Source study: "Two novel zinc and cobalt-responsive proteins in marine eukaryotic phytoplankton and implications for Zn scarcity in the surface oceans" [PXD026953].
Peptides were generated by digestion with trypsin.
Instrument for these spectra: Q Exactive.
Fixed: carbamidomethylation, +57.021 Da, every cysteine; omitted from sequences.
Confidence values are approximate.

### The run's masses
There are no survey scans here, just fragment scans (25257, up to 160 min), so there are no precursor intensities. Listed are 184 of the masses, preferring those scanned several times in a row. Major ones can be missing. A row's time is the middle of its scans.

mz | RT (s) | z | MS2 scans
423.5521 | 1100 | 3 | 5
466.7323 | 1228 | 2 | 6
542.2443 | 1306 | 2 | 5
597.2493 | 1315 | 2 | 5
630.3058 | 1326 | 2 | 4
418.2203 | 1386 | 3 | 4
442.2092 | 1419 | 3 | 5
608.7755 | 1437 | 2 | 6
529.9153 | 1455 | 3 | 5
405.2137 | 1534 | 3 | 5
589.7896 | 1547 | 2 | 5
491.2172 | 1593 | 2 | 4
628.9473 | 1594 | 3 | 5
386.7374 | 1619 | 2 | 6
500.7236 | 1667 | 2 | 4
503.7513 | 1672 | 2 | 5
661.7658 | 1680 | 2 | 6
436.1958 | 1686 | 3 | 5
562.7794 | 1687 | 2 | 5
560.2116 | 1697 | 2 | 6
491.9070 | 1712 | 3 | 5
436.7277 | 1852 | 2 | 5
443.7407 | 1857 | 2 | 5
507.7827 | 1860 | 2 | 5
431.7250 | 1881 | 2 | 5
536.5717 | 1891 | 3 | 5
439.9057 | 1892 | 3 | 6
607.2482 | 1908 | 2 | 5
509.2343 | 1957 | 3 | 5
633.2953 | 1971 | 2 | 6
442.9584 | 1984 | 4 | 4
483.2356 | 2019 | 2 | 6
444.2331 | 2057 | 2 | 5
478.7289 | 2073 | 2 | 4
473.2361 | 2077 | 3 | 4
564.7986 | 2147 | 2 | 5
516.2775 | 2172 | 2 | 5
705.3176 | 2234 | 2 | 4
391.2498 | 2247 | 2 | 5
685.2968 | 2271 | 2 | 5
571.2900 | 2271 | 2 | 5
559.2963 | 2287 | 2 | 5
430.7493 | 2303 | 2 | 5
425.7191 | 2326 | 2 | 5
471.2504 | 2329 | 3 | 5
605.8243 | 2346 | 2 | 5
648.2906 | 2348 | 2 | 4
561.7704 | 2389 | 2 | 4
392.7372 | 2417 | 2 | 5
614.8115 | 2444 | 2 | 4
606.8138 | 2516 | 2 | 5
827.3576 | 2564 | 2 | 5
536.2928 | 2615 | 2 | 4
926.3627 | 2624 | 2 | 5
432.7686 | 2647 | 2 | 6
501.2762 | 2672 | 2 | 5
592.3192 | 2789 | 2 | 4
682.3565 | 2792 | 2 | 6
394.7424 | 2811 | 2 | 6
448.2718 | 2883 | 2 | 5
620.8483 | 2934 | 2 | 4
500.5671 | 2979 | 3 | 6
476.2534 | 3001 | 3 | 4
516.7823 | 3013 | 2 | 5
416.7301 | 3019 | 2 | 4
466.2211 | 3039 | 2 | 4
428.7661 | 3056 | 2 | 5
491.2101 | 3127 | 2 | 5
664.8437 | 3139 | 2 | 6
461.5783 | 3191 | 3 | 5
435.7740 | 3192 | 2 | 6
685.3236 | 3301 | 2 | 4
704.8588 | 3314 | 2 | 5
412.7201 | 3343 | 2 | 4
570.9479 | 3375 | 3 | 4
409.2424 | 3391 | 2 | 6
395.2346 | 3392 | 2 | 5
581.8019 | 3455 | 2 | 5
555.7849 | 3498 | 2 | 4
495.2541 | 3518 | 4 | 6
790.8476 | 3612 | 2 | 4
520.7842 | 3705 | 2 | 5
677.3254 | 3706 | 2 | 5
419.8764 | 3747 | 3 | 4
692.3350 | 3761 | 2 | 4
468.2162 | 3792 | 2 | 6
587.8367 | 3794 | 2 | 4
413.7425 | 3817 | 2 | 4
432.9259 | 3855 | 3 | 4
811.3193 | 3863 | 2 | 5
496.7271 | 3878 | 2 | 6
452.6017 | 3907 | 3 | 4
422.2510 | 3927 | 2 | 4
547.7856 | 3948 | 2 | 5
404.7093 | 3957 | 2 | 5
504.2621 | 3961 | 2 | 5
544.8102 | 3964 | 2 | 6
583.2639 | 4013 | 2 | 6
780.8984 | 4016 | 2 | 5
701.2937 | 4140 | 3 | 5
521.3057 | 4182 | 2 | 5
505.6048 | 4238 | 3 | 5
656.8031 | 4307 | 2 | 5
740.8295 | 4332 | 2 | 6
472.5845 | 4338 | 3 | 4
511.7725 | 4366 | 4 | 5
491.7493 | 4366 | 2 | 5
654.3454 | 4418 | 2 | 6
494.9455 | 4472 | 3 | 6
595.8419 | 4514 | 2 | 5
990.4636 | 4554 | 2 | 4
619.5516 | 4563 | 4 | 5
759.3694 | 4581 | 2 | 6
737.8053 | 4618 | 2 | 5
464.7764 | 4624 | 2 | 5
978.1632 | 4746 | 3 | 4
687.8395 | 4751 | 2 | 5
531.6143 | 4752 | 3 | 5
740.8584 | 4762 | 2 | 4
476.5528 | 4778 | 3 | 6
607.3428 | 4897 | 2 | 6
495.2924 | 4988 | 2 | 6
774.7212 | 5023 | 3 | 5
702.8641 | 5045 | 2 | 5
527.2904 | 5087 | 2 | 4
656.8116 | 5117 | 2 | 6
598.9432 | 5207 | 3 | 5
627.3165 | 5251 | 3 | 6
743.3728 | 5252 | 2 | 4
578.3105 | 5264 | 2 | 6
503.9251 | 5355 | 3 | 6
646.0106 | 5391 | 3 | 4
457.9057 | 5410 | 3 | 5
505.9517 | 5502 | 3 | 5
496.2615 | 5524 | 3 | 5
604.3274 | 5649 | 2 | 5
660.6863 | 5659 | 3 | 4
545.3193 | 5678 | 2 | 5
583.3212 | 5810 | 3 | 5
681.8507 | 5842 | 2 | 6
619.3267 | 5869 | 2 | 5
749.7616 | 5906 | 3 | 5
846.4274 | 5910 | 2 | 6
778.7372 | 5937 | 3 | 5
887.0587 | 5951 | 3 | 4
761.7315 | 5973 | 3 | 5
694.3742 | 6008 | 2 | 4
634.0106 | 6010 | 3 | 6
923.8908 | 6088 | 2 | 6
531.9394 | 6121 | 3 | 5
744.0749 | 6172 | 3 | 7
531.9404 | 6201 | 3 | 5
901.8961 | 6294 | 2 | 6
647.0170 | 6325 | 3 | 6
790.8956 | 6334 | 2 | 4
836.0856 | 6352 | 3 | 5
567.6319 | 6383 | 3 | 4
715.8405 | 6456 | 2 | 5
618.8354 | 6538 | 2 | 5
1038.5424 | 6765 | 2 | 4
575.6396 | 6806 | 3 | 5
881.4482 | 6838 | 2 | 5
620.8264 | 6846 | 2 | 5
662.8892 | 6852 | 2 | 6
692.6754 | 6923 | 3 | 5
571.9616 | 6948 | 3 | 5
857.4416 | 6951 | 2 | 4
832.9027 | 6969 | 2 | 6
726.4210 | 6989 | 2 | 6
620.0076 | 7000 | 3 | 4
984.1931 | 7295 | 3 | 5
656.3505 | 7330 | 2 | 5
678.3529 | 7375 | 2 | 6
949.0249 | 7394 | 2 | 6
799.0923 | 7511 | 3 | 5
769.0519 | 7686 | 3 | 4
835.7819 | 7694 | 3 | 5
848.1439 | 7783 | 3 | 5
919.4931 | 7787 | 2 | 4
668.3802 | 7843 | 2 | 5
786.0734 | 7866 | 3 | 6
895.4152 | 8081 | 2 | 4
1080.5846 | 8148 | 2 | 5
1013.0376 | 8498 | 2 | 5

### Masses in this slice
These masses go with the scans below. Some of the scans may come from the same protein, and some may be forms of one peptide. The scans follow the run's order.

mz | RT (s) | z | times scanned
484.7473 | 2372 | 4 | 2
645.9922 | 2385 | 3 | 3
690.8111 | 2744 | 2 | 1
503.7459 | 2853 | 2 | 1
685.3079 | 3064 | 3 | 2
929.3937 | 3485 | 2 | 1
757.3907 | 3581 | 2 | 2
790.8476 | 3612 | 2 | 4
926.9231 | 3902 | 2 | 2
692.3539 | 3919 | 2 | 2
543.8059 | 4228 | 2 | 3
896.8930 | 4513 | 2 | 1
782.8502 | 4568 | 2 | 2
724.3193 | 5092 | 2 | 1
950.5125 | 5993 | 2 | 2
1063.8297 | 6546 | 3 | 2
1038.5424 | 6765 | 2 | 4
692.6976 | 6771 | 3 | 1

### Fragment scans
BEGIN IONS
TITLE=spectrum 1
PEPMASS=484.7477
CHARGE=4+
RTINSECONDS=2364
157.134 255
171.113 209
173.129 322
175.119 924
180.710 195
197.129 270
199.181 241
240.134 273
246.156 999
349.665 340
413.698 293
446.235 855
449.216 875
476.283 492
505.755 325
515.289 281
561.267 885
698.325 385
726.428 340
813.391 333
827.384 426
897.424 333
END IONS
Potential peptides:
1) KPGSGSNQGLLAGAHDAEAR	0.90
Protein: V-type proton ATPase subunit a (THAPSDRAFT_40728, B8C2N9, Thalassiosira pseudonana)
Peak labels:
y2: 246.156
y1: 175.119
y5: 561.267
y9++: 449.216
y4: 446.235
y6: 698.325
y6++: 349.665
y9: 897.424
b9: 813.391
y10++: 505.755
y8++: 413.698
GL internal: 171.113

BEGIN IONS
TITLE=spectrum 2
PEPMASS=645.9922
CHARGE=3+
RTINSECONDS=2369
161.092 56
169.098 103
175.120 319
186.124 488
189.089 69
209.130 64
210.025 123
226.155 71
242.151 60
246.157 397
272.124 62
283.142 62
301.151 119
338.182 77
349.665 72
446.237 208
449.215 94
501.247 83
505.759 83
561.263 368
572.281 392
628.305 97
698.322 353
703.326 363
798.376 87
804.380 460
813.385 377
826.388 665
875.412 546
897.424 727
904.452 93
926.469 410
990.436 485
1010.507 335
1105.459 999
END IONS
The same neutral mass as scan 1, in a different charge state and at about the same time. The peaks in common include scan 1's y2, y4, y5, y6, y6++, y9, y9++ and y10++.
Potential peptides:
1) KPGSGSNQGLLAGAHDAEAR	0.99
Protein: V-type proton ATPase subunit a (THAPSDRAFT_40728, B8C2N9, Thalassiosira pseudonana)
Peak labels:
y9: 897.424
y8: 826.388
b10: 926.469
y2: 246.157
b9: 813.385
y5: 561.263
y6: 698.322
y10: 1010.507
y1: 175.120
y4: 446.237
b7: 628.305
y9++: 449.215
y19++: 904.452
y10++: 505.759
y6++: 349.665
b2: 226.155
b2-NH3: 209.130
AEA internal: 272.124
LAG internal: 242.151
Likely co-fragmented peptide: GKDDATMAYYR, 2+, precursor 645.79. Ions: b2 186.124, b3 301.151, y2 338.182, y3 501.247, y4 572.281, y5 703.326, y7 875.412, y8 990.436, y9 1105.459

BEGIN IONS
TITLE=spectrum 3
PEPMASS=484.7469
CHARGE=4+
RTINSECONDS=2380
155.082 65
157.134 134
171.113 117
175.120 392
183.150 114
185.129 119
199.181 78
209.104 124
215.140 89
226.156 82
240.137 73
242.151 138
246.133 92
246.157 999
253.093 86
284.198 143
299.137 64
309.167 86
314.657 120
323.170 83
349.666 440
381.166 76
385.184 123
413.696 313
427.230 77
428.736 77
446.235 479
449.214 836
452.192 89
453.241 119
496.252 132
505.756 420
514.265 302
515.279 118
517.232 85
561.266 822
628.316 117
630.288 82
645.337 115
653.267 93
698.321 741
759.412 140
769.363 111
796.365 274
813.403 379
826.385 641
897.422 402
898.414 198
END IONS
The same precursor as scan 1 and at about the same time. The peaks in common include that scan's y4, y5, y6, y6++, y8++, y9, y9++ and y10++.
Potential peptides:
1) KPGSGSNQGLLAGAHDAEAR	0.99
Protein: V-type proton ATPase subunit a (THAPSDRAFT_40728, B8C2N9, Thalassiosira pseudonana)
Peak labels:
y2: 246.157
y9++: 449.214
y5: 561.266
y6: 698.321
y8: 826.385
y4: 446.235
y6++: 349.666
y10++: 505.756
y9: 897.422
y1: 175.120
y8++: 413.696
b6: 514.265
b9-NH3: 796.365
GLL internal: 284.198
LAG internal: 242.151
LA-CO internal: 157.134
b6-H2O: 496.252
AH internal: 209.104
y7++: 385.184
b7++: 314.657
LA internal: 185.129
GL internal: 171.113
y7: 769.363
HD internal: 253.093
b2: 226.156
b5: 427.230
PG internal: 155.082
PGSG internal: 299.137

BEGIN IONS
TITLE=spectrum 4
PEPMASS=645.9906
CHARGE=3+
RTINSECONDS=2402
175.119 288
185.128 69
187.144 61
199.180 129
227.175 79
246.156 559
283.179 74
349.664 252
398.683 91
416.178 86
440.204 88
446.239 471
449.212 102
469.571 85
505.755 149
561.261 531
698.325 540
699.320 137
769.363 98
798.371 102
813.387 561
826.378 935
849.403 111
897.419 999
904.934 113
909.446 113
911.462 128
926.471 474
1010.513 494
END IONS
The same precursor as scan 2. Shared peaks include scan 2's y5, y6, y6++, y8, y9, y9++, y10 and y10++.
Potential peptides:
1) KPGSGSNQGLLAGAHDAEAR	0.99
Protein: V-type proton ATPase subunit a (THAPSDRAFT_40728, B8C2N9, Thalassiosira pseudonana)
Peak labels:
y9: 897.419
y8: 826.378
b9: 813.387
y2: 246.156
y6: 698.325
y5: 561.261
y10: 1010.513
b10: 926.471
y4: 446.239
y1: 175.119
y6++: 349.664
y10++: 505.755
LL-CO internal: 199.180
b10-NH3: 909.446
y9++: 449.212
y7: 769.363
b9-NH3++: 398.683
y9-H2O++: 440.204
LL internal: 227.175
b3: 283.179
LA internal: 185.128

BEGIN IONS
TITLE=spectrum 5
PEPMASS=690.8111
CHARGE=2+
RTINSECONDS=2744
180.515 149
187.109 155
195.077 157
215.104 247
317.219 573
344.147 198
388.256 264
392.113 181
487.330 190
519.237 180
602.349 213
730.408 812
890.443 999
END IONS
Potential peptides:
1) VDEM(ox)CGAN(deam)VAGLK	0.98
Protein: Thioredoxin (THAPSDRAFT_41697, B8C830, Thalassiosira pseudonana)
Peak labels:
y9: 890.443
y8: 730.408
y3: 317.219
y4: 388.256
b2: 215.104
y6: 602.349
b3: 344.147
y5: 487.330
DEM(ox) internal: 392.113
y10++: 519.237
a2: 187.109

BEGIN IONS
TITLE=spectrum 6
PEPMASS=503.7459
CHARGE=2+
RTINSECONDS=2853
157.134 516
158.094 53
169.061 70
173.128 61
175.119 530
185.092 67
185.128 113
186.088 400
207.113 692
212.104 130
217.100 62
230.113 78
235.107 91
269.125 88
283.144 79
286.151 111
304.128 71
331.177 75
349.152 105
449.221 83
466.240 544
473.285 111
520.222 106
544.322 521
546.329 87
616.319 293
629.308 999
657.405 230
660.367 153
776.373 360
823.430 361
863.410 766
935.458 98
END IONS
Potential peptides:
1) AASFYYQR at M+1	0.99
Protein: Uncharacterized protein (THAPSDRAFT_22714, B8C2S2, Thalassiosira pseudonana)
Peak labels:
y4: 629.308
y6: 863.410
SF-CO internal: 207.113
y3: 466.240
y1: 175.119
y5: 776.373
b3-H2O: 212.104
y2-NH3: 286.151
SF internal: 235.107
y3-NH3: 449.221
b3: 230.113
y1-NH3: 158.094

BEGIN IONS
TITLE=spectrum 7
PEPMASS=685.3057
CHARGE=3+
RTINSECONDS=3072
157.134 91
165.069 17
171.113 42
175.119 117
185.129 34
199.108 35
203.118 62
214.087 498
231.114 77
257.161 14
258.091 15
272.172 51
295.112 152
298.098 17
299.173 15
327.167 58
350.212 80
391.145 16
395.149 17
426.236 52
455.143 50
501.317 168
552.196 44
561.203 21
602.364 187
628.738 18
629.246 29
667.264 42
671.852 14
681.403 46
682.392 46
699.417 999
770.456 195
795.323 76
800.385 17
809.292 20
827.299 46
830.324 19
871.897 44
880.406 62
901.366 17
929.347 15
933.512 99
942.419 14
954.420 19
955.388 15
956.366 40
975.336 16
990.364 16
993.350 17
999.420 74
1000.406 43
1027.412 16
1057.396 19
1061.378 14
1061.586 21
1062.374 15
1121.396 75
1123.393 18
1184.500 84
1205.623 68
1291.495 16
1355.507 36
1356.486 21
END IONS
Potential peptides:
1) FM(ox)CPCHGSQYAPTGAVVR	0.99
Protein: plastoquinol--plastocyanin reductase (THAPSDRAFT_270229, B8BVG6, Thalassiosira pseudonana)
Peak labels:
y7: 699.417
y8: 770.456
y6: 602.364
y5: 501.317
b2: 295.112
y1: 175.119
y9: 933.512
y7++: 350.212
b2-CH4SO: 231.114
b9: 1121.396
y12: 1205.623
y16++: 880.406
APTG internal: 327.167
PTGAV internal: 426.236
b3: 455.143
y7-H2O: 681.403
y7-NH3: 682.392
b4: 552.196
y16-NH3++: 871.897
PCHGSQ internal: 667.264
AV internal: 171.113
b11: 1355.507
PT internal: 199.108
b9++: 561.203
y10: 1061.586
b9-CH4SO: 1057.396
y15++: 800.385
b8: 993.350
CH internal: 298.098
PCH internal: 395.149
b11-CH4SO: 1291.495
b8-H2O: 975.336
b3-CH4SO: 391.145
CP internal: 258.091
b8-CH4SO: 929.347
y2-NH3: 257.161
y13++: 671.852

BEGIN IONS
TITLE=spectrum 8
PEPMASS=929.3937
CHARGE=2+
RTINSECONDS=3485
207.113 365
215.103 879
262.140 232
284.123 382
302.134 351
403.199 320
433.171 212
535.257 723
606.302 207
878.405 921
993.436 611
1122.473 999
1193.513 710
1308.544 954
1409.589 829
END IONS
Potential peptides:
1) VDSFTDAEDGTNACLDK	0.99
Protein: Uncharacterized protein (THAPSDRAFT_22714, B8C2S2, Thalassiosira pseudonana)
Peak labels:
y10: 1122.473
y12: 1308.544
y8: 878.405
b2: 215.103
y13: 1409.589
y4: 535.257
y11: 1193.513
y9: 993.436
b3-H2O: 284.123
b3: 302.134
y2: 262.140

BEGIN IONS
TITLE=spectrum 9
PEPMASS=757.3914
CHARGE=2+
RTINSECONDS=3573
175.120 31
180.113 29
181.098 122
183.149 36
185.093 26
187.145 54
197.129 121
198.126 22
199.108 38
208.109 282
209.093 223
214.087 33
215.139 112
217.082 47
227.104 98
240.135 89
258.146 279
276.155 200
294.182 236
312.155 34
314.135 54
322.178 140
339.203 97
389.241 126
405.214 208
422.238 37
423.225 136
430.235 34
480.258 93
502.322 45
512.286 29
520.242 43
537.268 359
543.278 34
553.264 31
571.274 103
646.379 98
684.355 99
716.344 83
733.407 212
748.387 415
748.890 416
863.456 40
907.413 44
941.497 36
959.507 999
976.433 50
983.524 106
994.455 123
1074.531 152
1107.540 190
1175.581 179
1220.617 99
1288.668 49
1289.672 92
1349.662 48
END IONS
Potential peptides:
1) QPITDPESGSLIEK	0.99
Protein: V-type proton ATPase subunit a (THAPSDRAFT_40728, B8C2N9, Thalassiosira pseudonana)
Peak labels:
y9: 959.507
precursor-H2O++ isotope: 748.890
precursor-H2O++: 748.387
b5-H2O: 537.268
b2-H2O: 208.109
y2-H2O: 258.146
b2-NH3: 209.093
y7: 733.407
y2: 276.155
b11-H2O: 1107.540
y11: 1175.581
y10: 1074.531
b3-NH3: 322.178
b4-NH3: 423.225
y3: 389.241
b10-H2O: 994.455
IT-H2O internal: 197.129
IT internal: 215.139
PESGSL internal: 571.274
b12-H2O: 1220.617
y13-H2O++: 684.355
y6: 646.379
PE internal: 227.104
b3: 339.203
y9++: 480.258
TDP internal: 314.135
IT-CO internal: 187.145
y12: 1288.668
b13-H2O: 1349.662
TD internal: 217.082
y4: 502.322
b9-H2O: 907.413
PE-CO internal: 199.108
b4-H2O: 422.238
y9-H2O: 941.497
a2: 198.126

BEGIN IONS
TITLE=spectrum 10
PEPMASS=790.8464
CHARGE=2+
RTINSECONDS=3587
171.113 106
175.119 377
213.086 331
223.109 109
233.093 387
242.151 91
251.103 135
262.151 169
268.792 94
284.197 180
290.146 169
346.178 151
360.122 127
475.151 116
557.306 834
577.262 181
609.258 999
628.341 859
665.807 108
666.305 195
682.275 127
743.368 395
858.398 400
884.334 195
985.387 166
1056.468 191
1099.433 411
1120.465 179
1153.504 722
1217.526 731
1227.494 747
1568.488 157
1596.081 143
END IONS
Potential peptides:
1) YSLPDM(ox)DDAPAVDR	0.99
Protein: V-type proton ATPase subunit a (THAPSDRAFT_40728, B8C2N9, Thalassiosira pseudonana)
Peak labels:
y11++: 609.258
y6: 628.341
y5: 557.306
y11: 1217.526
y8: 858.398
y7: 743.368
b2-H2O: 233.093
y1: 175.119
PD internal: 213.086
y10-CH4SO: 1056.468
y11-CH4SO++: 577.262
y10: 1120.465
y2: 290.146
b3-H2O: 346.178
b2: 251.103
PDM(ox) internal: 360.122
PDM(ox)D internal: 475.151
a2: 223.109
y12++: 665.807
AV internal: 171.113

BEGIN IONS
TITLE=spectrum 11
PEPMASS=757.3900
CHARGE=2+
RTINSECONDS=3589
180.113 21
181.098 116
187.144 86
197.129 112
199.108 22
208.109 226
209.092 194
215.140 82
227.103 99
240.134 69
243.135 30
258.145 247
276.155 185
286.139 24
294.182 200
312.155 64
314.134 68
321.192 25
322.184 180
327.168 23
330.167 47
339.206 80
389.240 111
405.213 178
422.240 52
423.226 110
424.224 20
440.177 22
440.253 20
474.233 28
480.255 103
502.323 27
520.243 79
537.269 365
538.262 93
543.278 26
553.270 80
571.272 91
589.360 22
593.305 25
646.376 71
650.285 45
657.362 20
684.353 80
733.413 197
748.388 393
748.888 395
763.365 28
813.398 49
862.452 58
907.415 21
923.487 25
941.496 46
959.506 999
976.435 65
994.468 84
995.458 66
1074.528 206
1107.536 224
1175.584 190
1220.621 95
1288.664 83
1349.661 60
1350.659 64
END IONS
The same precursor as scan 9 and at about the same time. The peaks in common include scan 9's y4, y6, y7, y9, y9++, y10, y11 and y12.
Potential peptides:
1) QPITDPESGSLIEK	0.99
Protein: V-type proton ATPase subunit a (THAPSDRAFT_40728, B8C2N9, Thalassiosira pseudonana)
Peak labels:
y9: 959.506
precursor-NH3++: 748.888
precursor-H2O++: 748.388
b5-H2O: 537.269
y2-H2O: 258.145
b2-H2O: 208.109
b11-H2O: 1107.536
y10: 1074.528
y7: 733.413
b2-NH3: 209.092
y11: 1175.584
y2: 276.155
IT-H2O internal: 197.129
y3: 389.240
b4-NH3: 423.226
y9++: 480.255
PE internal: 227.103
b12-H2O: 1220.621
PESGSL internal: 571.272
IT-CO internal: 187.144
y12: 1288.664
IT internal: 215.140
b3: 339.206
y13-H2O++: 684.353
y6: 646.376
TDP internal: 314.134
b13-NH3: 1350.659
ITD-H2O internal: 312.155
b13-H2O: 1349.661
y8: 862.452
b4-H2O: 422.240
ITD internal: 330.167
y9-H2O: 941.496
IE internal: 243.135
b7-H2O: 763.365
y4: 502.323
b3-H2O: 321.192
y5: 589.360
PE-CO internal: 199.108
b9-H2O: 907.415
b4: 440.253

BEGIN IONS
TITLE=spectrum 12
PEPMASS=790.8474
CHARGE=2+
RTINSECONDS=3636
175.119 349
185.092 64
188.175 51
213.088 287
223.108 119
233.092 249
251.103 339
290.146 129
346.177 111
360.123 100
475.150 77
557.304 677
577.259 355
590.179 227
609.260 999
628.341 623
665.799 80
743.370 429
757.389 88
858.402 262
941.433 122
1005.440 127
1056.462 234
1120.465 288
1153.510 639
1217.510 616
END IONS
Same precursor as scan 10. The peaks in common include scan 10's y5, y6, y7, y8, y10, y11, y11++ and y12++.
Potential peptides:
1) YSLPDM(ox)DDAPAVDR	0.99
Protein: V-type proton ATPase subunit a (THAPSDRAFT_40728, B8C2N9, Thalassiosira pseudonana)
Peak labels:
y11++: 609.260
y5: 557.304
y11-CH4SO: 1153.510
y6: 628.341
y11: 1217.510
y7: 743.370
y11-CH4SO++: 577.259
y1: 175.119
b2: 251.103
y10: 1120.465
PD internal: 213.088
y8: 858.402
b2-H2O: 233.092
y10-CH4SO: 1056.462
PDM(ox)DD internal: 590.179
y2: 290.146
y9: 1005.440
y9-CH4SO: 941.433
a2: 223.108
b3-H2O: 346.177
PDM(ox) internal: 360.123
y12++: 665.799
PDM(ox)D internal: 475.150
PD-CO internal: 185.092

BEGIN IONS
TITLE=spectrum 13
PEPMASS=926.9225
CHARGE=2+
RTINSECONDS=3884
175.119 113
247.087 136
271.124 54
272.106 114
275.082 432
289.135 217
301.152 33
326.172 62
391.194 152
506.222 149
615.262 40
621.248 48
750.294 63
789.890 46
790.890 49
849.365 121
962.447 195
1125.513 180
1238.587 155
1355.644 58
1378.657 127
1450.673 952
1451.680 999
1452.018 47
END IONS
Potential peptides:
1) GGCKPDLYLVEDDSER	0.99
Protein: Uncharacterized protein (THAPSDRAFT_24761, B8CBZ7, Thalassiosira pseudonana)
Peak labels:
y12 isotope: 1451.680
y12: 1450.673
b3: 275.082
CK internal: 289.135
y8: 962.447
y9: 1125.513
y10: 1238.587
y3: 391.194
y4: 506.222
a3: 247.087
y7: 849.365
y1: 175.119
y6: 750.294
PDL internal: 326.172
y5: 621.248
y13++: 789.890
b6: 615.262

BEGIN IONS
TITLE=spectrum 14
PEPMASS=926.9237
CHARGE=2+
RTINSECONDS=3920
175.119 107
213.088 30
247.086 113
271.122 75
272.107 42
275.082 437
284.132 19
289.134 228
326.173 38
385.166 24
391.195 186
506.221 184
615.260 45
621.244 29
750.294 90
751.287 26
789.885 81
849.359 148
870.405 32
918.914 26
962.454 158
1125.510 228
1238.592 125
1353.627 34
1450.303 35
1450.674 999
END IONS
Same precursor as scan 13. Shared peaks include scan 13's y5, y6, y7, y8, y9, y10, y12 and y13++.
Potential peptides:
1) GGCKPDLYLVEDDSER	0.99
Protein: Uncharacterized protein (THAPSDRAFT_24761, B8CBZ7, Thalassiosira pseudonana)
Peak labels:
y12: 1450.674
b3: 275.082
y9: 1125.510
CK internal: 289.134
y3: 391.195
y4: 506.221
y8: 962.454
y7: 849.359
y10: 1238.592
a3: 247.086
y1: 175.119
y6: 750.294
y13++: 789.885
b6: 615.260
PDL internal: 326.173
y11: 1353.627
PD internal: 213.088
y5: 621.244
b4-H2O: 385.166

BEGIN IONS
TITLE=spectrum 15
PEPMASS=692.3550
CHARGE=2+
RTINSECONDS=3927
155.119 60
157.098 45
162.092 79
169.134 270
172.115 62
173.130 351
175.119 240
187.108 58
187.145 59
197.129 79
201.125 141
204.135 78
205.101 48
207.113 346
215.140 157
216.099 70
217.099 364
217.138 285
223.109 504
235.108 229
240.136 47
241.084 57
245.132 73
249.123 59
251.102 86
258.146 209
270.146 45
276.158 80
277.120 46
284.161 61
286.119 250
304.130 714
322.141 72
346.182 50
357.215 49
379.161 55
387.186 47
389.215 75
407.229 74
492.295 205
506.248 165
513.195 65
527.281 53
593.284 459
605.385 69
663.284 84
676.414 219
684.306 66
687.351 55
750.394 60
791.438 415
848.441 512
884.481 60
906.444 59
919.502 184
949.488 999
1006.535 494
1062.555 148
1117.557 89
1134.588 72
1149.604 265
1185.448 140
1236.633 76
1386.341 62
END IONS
Potential peptides:
1) FSSITGVVSTEEK	0.99
Protein: V-type proton ATPase subunit a (THAPSDRAFT_40728, B8C2N9, Thalassiosira pseudonana)
Peak labels:
y9: 949.488
b3-H2O: 304.130
y8: 848.441
b6: 593.284
b8: 791.438
b2-H2O: 217.099
SI-CO internal: 173.130
a2: 207.113
y11: 1149.604
b2: 235.108
y2-H2O: 258.146
y4: 506.248
IT internal: 215.140
y10: 1062.555
SI internal: 201.125
y2: 276.158
IT-H2O internal: 197.129
y12: 1236.633
b3: 322.141
IT-CO internal: 187.145
VS internal: 187.108
TGVV internal: 357.215
y3-H2O: 387.186
GV internal: 157.098

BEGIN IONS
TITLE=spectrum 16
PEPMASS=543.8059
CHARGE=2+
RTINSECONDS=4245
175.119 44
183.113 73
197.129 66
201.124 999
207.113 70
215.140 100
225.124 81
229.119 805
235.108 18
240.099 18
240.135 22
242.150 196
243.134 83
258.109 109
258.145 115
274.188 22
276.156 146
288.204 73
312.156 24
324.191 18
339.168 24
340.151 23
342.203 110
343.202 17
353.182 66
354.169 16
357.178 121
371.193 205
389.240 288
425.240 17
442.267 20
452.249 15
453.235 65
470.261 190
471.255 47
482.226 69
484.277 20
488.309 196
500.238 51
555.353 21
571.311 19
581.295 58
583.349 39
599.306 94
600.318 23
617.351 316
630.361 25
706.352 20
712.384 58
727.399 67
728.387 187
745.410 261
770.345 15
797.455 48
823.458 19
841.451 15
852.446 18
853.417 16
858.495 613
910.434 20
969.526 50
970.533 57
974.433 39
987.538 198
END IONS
Potential peptides:
1) VELQEVLEK	0.99
Protein: V-type proton ATPase subunit a (THAPSDRAFT_40728, B8C2N9, Thalassiosira pseudonana)
Peak labels:
a2: 201.124
b2: 229.119
y7: 858.495
y5: 617.351
y3: 389.240
y6: 745.410
ELQ internal: 371.193
y8: 987.538
y4: 488.309
LQ internal: 242.150
b4: 470.261
y6-NH3: 728.387
y2: 276.156
QEV internal: 357.178
y2-H2O: 258.145
b3: 342.203
QE internal: 258.109
EL-CO internal: 215.140
b5: 599.306
EL internal: 243.134
EL-H2O internal: 225.124
y6-H2O: 727.399
ELQ-H2O internal: 353.182
b4-NH3: 453.235
b5-H2O: 581.295
y8-H2O isotope: 970.533
ELQE internal: 500.238
y8-H2O: 969.526
QEV-H2O internal: 339.168
a4: 442.267
a5: 571.311
QE-H2O internal: 240.099
b3-H2O: 324.191
b4-H2O: 452.249

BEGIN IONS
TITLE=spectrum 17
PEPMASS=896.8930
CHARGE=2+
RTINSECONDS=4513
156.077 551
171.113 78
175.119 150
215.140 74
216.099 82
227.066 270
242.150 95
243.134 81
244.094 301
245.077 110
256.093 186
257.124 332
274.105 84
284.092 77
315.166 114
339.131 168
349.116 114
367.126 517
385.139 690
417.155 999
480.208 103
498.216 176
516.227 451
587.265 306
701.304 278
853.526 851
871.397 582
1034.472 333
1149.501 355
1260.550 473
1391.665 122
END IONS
Potential peptides:
1) EDGTLQDYGLNAVCTH	0.99
Protein: plastoquinol--plastocyanin reductase (THAPSDRAFT_270229, B8BVG6, Thalassiosira pseudonana)
Peak labels:
y3: 417.155
b4-H2O: 385.139
y1: 156.077
b5: 516.227
y10: 1149.501
y9: 1034.472
y2: 257.124
y5: 587.265
QD internal: 244.094
y6: 701.304
b2-H2O: 227.066
b5-H2O: 498.216
b2: 245.077
LQ internal: 242.150
a3: 274.105
QD-CO internal: 216.099
GL internal: 171.113
TL internal: 215.140

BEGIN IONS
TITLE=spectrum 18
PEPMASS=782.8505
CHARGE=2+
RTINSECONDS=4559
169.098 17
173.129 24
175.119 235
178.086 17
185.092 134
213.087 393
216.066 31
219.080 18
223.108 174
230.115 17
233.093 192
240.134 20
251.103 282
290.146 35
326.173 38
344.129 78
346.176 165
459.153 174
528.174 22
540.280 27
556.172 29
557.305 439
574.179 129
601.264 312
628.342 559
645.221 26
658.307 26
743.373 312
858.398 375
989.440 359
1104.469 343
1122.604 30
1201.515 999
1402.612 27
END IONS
Relative to scan 10, this peptide measures about 15.99 Da lighter. Shared peaks include scan 10's b2, y1, y2, y5, y6, y7 and y8. Moved by the same mass, divided by the ion's charge: scan 10's y10 to 1104.469, y11 to 1201.515, y11++ to 601.264.
Potential peptides:
1) YSLPDMDDAPAVDR	0.99
Protein: V-type proton ATPase subunit a (THAPSDRAFT_40728, B8C2N9, Thalassiosira pseudonana)
Peak labels:
y11: 1201.515
y6: 628.342
y5: 557.305
PD internal: 213.087
y8: 858.398
y9: 989.440
y10: 1104.469
y11++: 601.264
y7: 743.373
b2: 251.103
y1: 175.119
b2-H2O: 233.093
a2: 223.108
PDMD internal: 459.153
b3-H2O: 346.176
PD-CO internal: 185.092
PDMDD internal: 574.179
PDM internal: 344.129
LPD internal: 326.173
y2: 290.146
y5-NH3: 540.280
PDMDDA internal: 645.221
APA internal: 240.134
AP internal: 169.098

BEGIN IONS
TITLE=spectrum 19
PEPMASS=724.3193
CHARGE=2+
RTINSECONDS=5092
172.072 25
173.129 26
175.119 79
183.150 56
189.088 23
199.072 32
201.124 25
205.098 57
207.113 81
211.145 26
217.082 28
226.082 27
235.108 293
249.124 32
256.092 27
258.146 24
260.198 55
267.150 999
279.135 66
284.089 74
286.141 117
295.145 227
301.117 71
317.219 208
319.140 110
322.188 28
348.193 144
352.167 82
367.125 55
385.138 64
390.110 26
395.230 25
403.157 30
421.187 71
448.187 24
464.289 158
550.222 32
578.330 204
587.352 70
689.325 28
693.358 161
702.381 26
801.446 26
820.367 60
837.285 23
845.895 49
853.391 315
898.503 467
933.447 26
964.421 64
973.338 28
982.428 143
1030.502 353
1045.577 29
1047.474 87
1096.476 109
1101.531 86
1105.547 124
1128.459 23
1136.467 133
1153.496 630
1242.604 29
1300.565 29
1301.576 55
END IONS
Potential peptides:
1) FFGNECDNFGLK	0.99
Protein: V-type proton ATPase subunit a (THAPSDRAFT_40728, B8C2N9, Thalassiosira pseudonana)
Peak labels:
a2: 267.150
y10: 1153.496
y7: 853.391
b2: 295.145
y3: 317.219
y5: 578.330
y6: 693.358
y4: 464.289
y8: 982.428
y10-NH3: 1136.467
FGN internal: 319.140
y9: 1096.476
b3: 352.167
GNE internal: 301.117
y8-H2O: 964.421
FG internal: 205.098
y2: 260.198
y11: 1300.565
CDN internal: 390.110
GN internal: 172.072
FGNE internal: 448.187

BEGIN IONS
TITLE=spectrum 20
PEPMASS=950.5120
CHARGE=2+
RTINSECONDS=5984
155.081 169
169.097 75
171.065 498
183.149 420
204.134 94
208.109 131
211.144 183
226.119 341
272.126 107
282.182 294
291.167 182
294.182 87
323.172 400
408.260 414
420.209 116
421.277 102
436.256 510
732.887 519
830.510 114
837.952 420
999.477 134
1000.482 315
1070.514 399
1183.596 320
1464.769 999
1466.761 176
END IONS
Potential peptides:
1) GPAPLPLALAHLDVDESGK	0.99
Protein: plastoquinol--plastocyanin reductase (THAPSDRAFT_270229, B8BVG6, Thalassiosira pseudonana)
Peak labels:
y14: 1464.769
y14++: 732.887
b5: 436.256
y16++: 837.952
PL-CO internal: 183.149
a5: 408.260
b4: 323.172
y10: 1070.514
b3: 226.119
y11: 1183.596
APL internal: 282.182
PL internal: 211.144
y3: 291.167
b2: 155.081
y9: 999.477
b3-H2O: 208.109
y4: 420.209
b9: 830.510
y2: 204.134
PA internal: 169.097

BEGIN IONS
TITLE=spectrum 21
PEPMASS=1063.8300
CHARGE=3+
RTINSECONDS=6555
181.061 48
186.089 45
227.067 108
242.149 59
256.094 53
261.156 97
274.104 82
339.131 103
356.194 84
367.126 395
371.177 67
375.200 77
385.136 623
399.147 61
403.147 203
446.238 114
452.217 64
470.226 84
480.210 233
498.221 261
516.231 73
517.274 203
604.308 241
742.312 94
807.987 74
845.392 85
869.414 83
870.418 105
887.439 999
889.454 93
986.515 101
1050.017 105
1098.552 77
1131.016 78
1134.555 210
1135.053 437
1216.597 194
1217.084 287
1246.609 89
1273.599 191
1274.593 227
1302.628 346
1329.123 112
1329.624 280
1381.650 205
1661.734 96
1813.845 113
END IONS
Potential peptides:
1) EDGTLQDYGLNAVCTHLGCVVPWSAANNK	0.90
Protein: plastoquinol--plastocyanin reductase (THAPSDRAFT_270229, B8BVG6, Thalassiosira pseudonana)
Peak labels:
y8: 887.439
b4-H2O: 385.136
y21++ isotope: 1135.053
y12: 1302.628
y24-NH3++ isotope: 1329.624
b5-H2O: 498.221
y6: 604.308
y21++: 1134.555
b4: 403.147
y5: 517.274
y23++: 1273.599
y4: 446.238
y16: 1813.845
y24-NH3++: 1329.123
b2-H2O: 227.067
y8-NH3: 870.418
y9: 986.515
y2: 261.156
GLNA internal: 356.194
a3: 274.104
y3: 375.200
b5: 516.231
CTH internal: 399.147
LQ internal: 242.149
NA internal: 186.089

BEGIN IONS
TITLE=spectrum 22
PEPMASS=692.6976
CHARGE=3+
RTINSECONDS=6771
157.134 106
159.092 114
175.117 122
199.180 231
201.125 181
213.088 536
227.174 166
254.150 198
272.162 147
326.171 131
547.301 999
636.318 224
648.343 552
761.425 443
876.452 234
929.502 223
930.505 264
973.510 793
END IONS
Potential peptides:
1) LSAIQFTDLNPDLTPFQR	0.90
Protein: V-type proton ATPase subunit a (THAPSDRAFT_40728, B8C2N9, Thalassiosira pseudonana)
Peak labels:
y4: 547.301
y8: 973.510
y5: 648.343
PD internal: 213.088
b7: 761.425
b8: 876.452
b3-H2O: 254.150
b2: 201.125
b3: 272.162
PDL internal: 326.171
y1: 175.117

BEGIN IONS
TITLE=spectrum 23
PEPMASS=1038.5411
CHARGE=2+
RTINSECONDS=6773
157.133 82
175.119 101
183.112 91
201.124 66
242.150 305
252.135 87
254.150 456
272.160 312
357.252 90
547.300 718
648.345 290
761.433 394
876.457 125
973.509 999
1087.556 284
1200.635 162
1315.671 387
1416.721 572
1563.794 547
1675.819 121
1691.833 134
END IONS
Same neutral mass as scan 22, at another charge and at about the same time. Recurring here: that scan's b2, b3, b7, b8, y1, y4, y5 and y8.
Potential peptides:
1) LSAIQFTDLNPDLTPFQR	0.99
Protein: V-type proton ATPase subunit a (THAPSDRAFT_40728, B8C2N9, Thalassiosira pseudonana)
Peak labels:
y8: 973.509
y4: 547.300
y12: 1416.721
y13: 1563.794
b3-H2O: 254.150
b7: 761.433
b12: 1315.671
b3: 272.160
IQ internal: 242.150
y5: 648.345
y9: 1087.556
b11: 1200.635
y14: 1691.833
b8: 876.457
y1: 175.119
b2-H2O: 183.112
b2: 201.124

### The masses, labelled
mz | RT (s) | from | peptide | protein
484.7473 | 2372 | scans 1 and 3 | KPGSGSNQGLLAGAHDAEAR | V-type proton ATPase subunit a (B8C2N9)
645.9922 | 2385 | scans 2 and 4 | KPGSGSNQGLLAGAHDAEAR | V-type proton ATPase subunit a (B8C2N9)
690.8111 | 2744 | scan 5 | VDEM(ox)CGAN(deam)VAGLK | Thioredoxin (B8C830)
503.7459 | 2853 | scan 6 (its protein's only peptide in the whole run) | AASFYYQR at M+1 | Uncharacterized protein (B8C2S2) (rests on one peptide)
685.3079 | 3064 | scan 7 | FM(ox)CPCHGSQYAPTGAVVR | plastoquinol--plastocyanin reductase (B8BVG6)
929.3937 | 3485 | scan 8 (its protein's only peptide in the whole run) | VDSFTDAEDGTNACLDK | Uncharacterized protein (B8C2S2) (rests on one peptide)
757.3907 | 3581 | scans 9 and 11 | QPITDPESGSLIEK | V-type proton ATPase subunit a (B8C2N9)
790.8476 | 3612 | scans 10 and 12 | YSLPDM(ox)DDAPAVDR | V-type proton ATPase subunit a (B8C2N9)
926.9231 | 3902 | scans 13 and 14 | GGCKPDLYLVEDDSER | Uncharacterized protein (B8CBZ7)
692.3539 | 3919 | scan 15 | FSSITGVVSTEEK | V-type proton ATPase subunit a (B8C2N9)
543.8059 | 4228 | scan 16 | VELQEVLEK | V-type proton ATPase subunit a (B8C2N9)
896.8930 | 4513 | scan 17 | EDGTLQDYGLNAVCTH | plastoquinol--plastocyanin reductase (B8BVG6)
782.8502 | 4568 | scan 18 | YSLPDMDDAPAVDR | V-type proton ATPase subunit a (B8C2N9)
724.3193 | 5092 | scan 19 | FFGNECDNFGLK | V-type proton ATPase subunit a (B8C2N9)
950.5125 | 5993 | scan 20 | GPAPLPLALAHLDVDESGK | plastoquinol--plastocyanin reductase (B8BVG6)
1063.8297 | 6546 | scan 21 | EDGTLQDYGLNAVCTHLGCVVPWSAANNK | plastoquinol--plastocyanin reductase (B8BVG6)
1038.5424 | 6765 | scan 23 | LSAIQFTDLNPDLTPFQR | V-type proton ATPase subunit a (B8C2N9)
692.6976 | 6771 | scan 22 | LSAIQFTDLNPDLTPFQR | V-type proton ATPase subunit a (B8C2N9)

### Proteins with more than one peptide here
- Scans 1, 2, 3, 4, 9, 10, 11, 12, 15, 16, 18, 19, 22 and 23: 7 peptides of V-type proton ATPase subunit a (THAPSDRAFT_40728, B8C2N9, Thalassiosira pseudonana). These scans cover residues 32-49, 67-78, 128-136, 158-177, 183-195, 219-232 and 260-273 of its 813 residues.
- Scans 6 and 8: 2 peptides of Uncharacterized protein (THAPSDRAFT_22714, B8C2S2, Thalassiosira pseudonana). These scans cover residues 252-259 and 282-298 of its 410 residues.
- Scans 7, 17, 20 and 21: 4 peptides of plastoquinol--plastocyanin reductase (THAPSDRAFT_270229, B8BVG6, Thalassiosira pseudonana). These scans cover residues 127-192 of its 212 residues.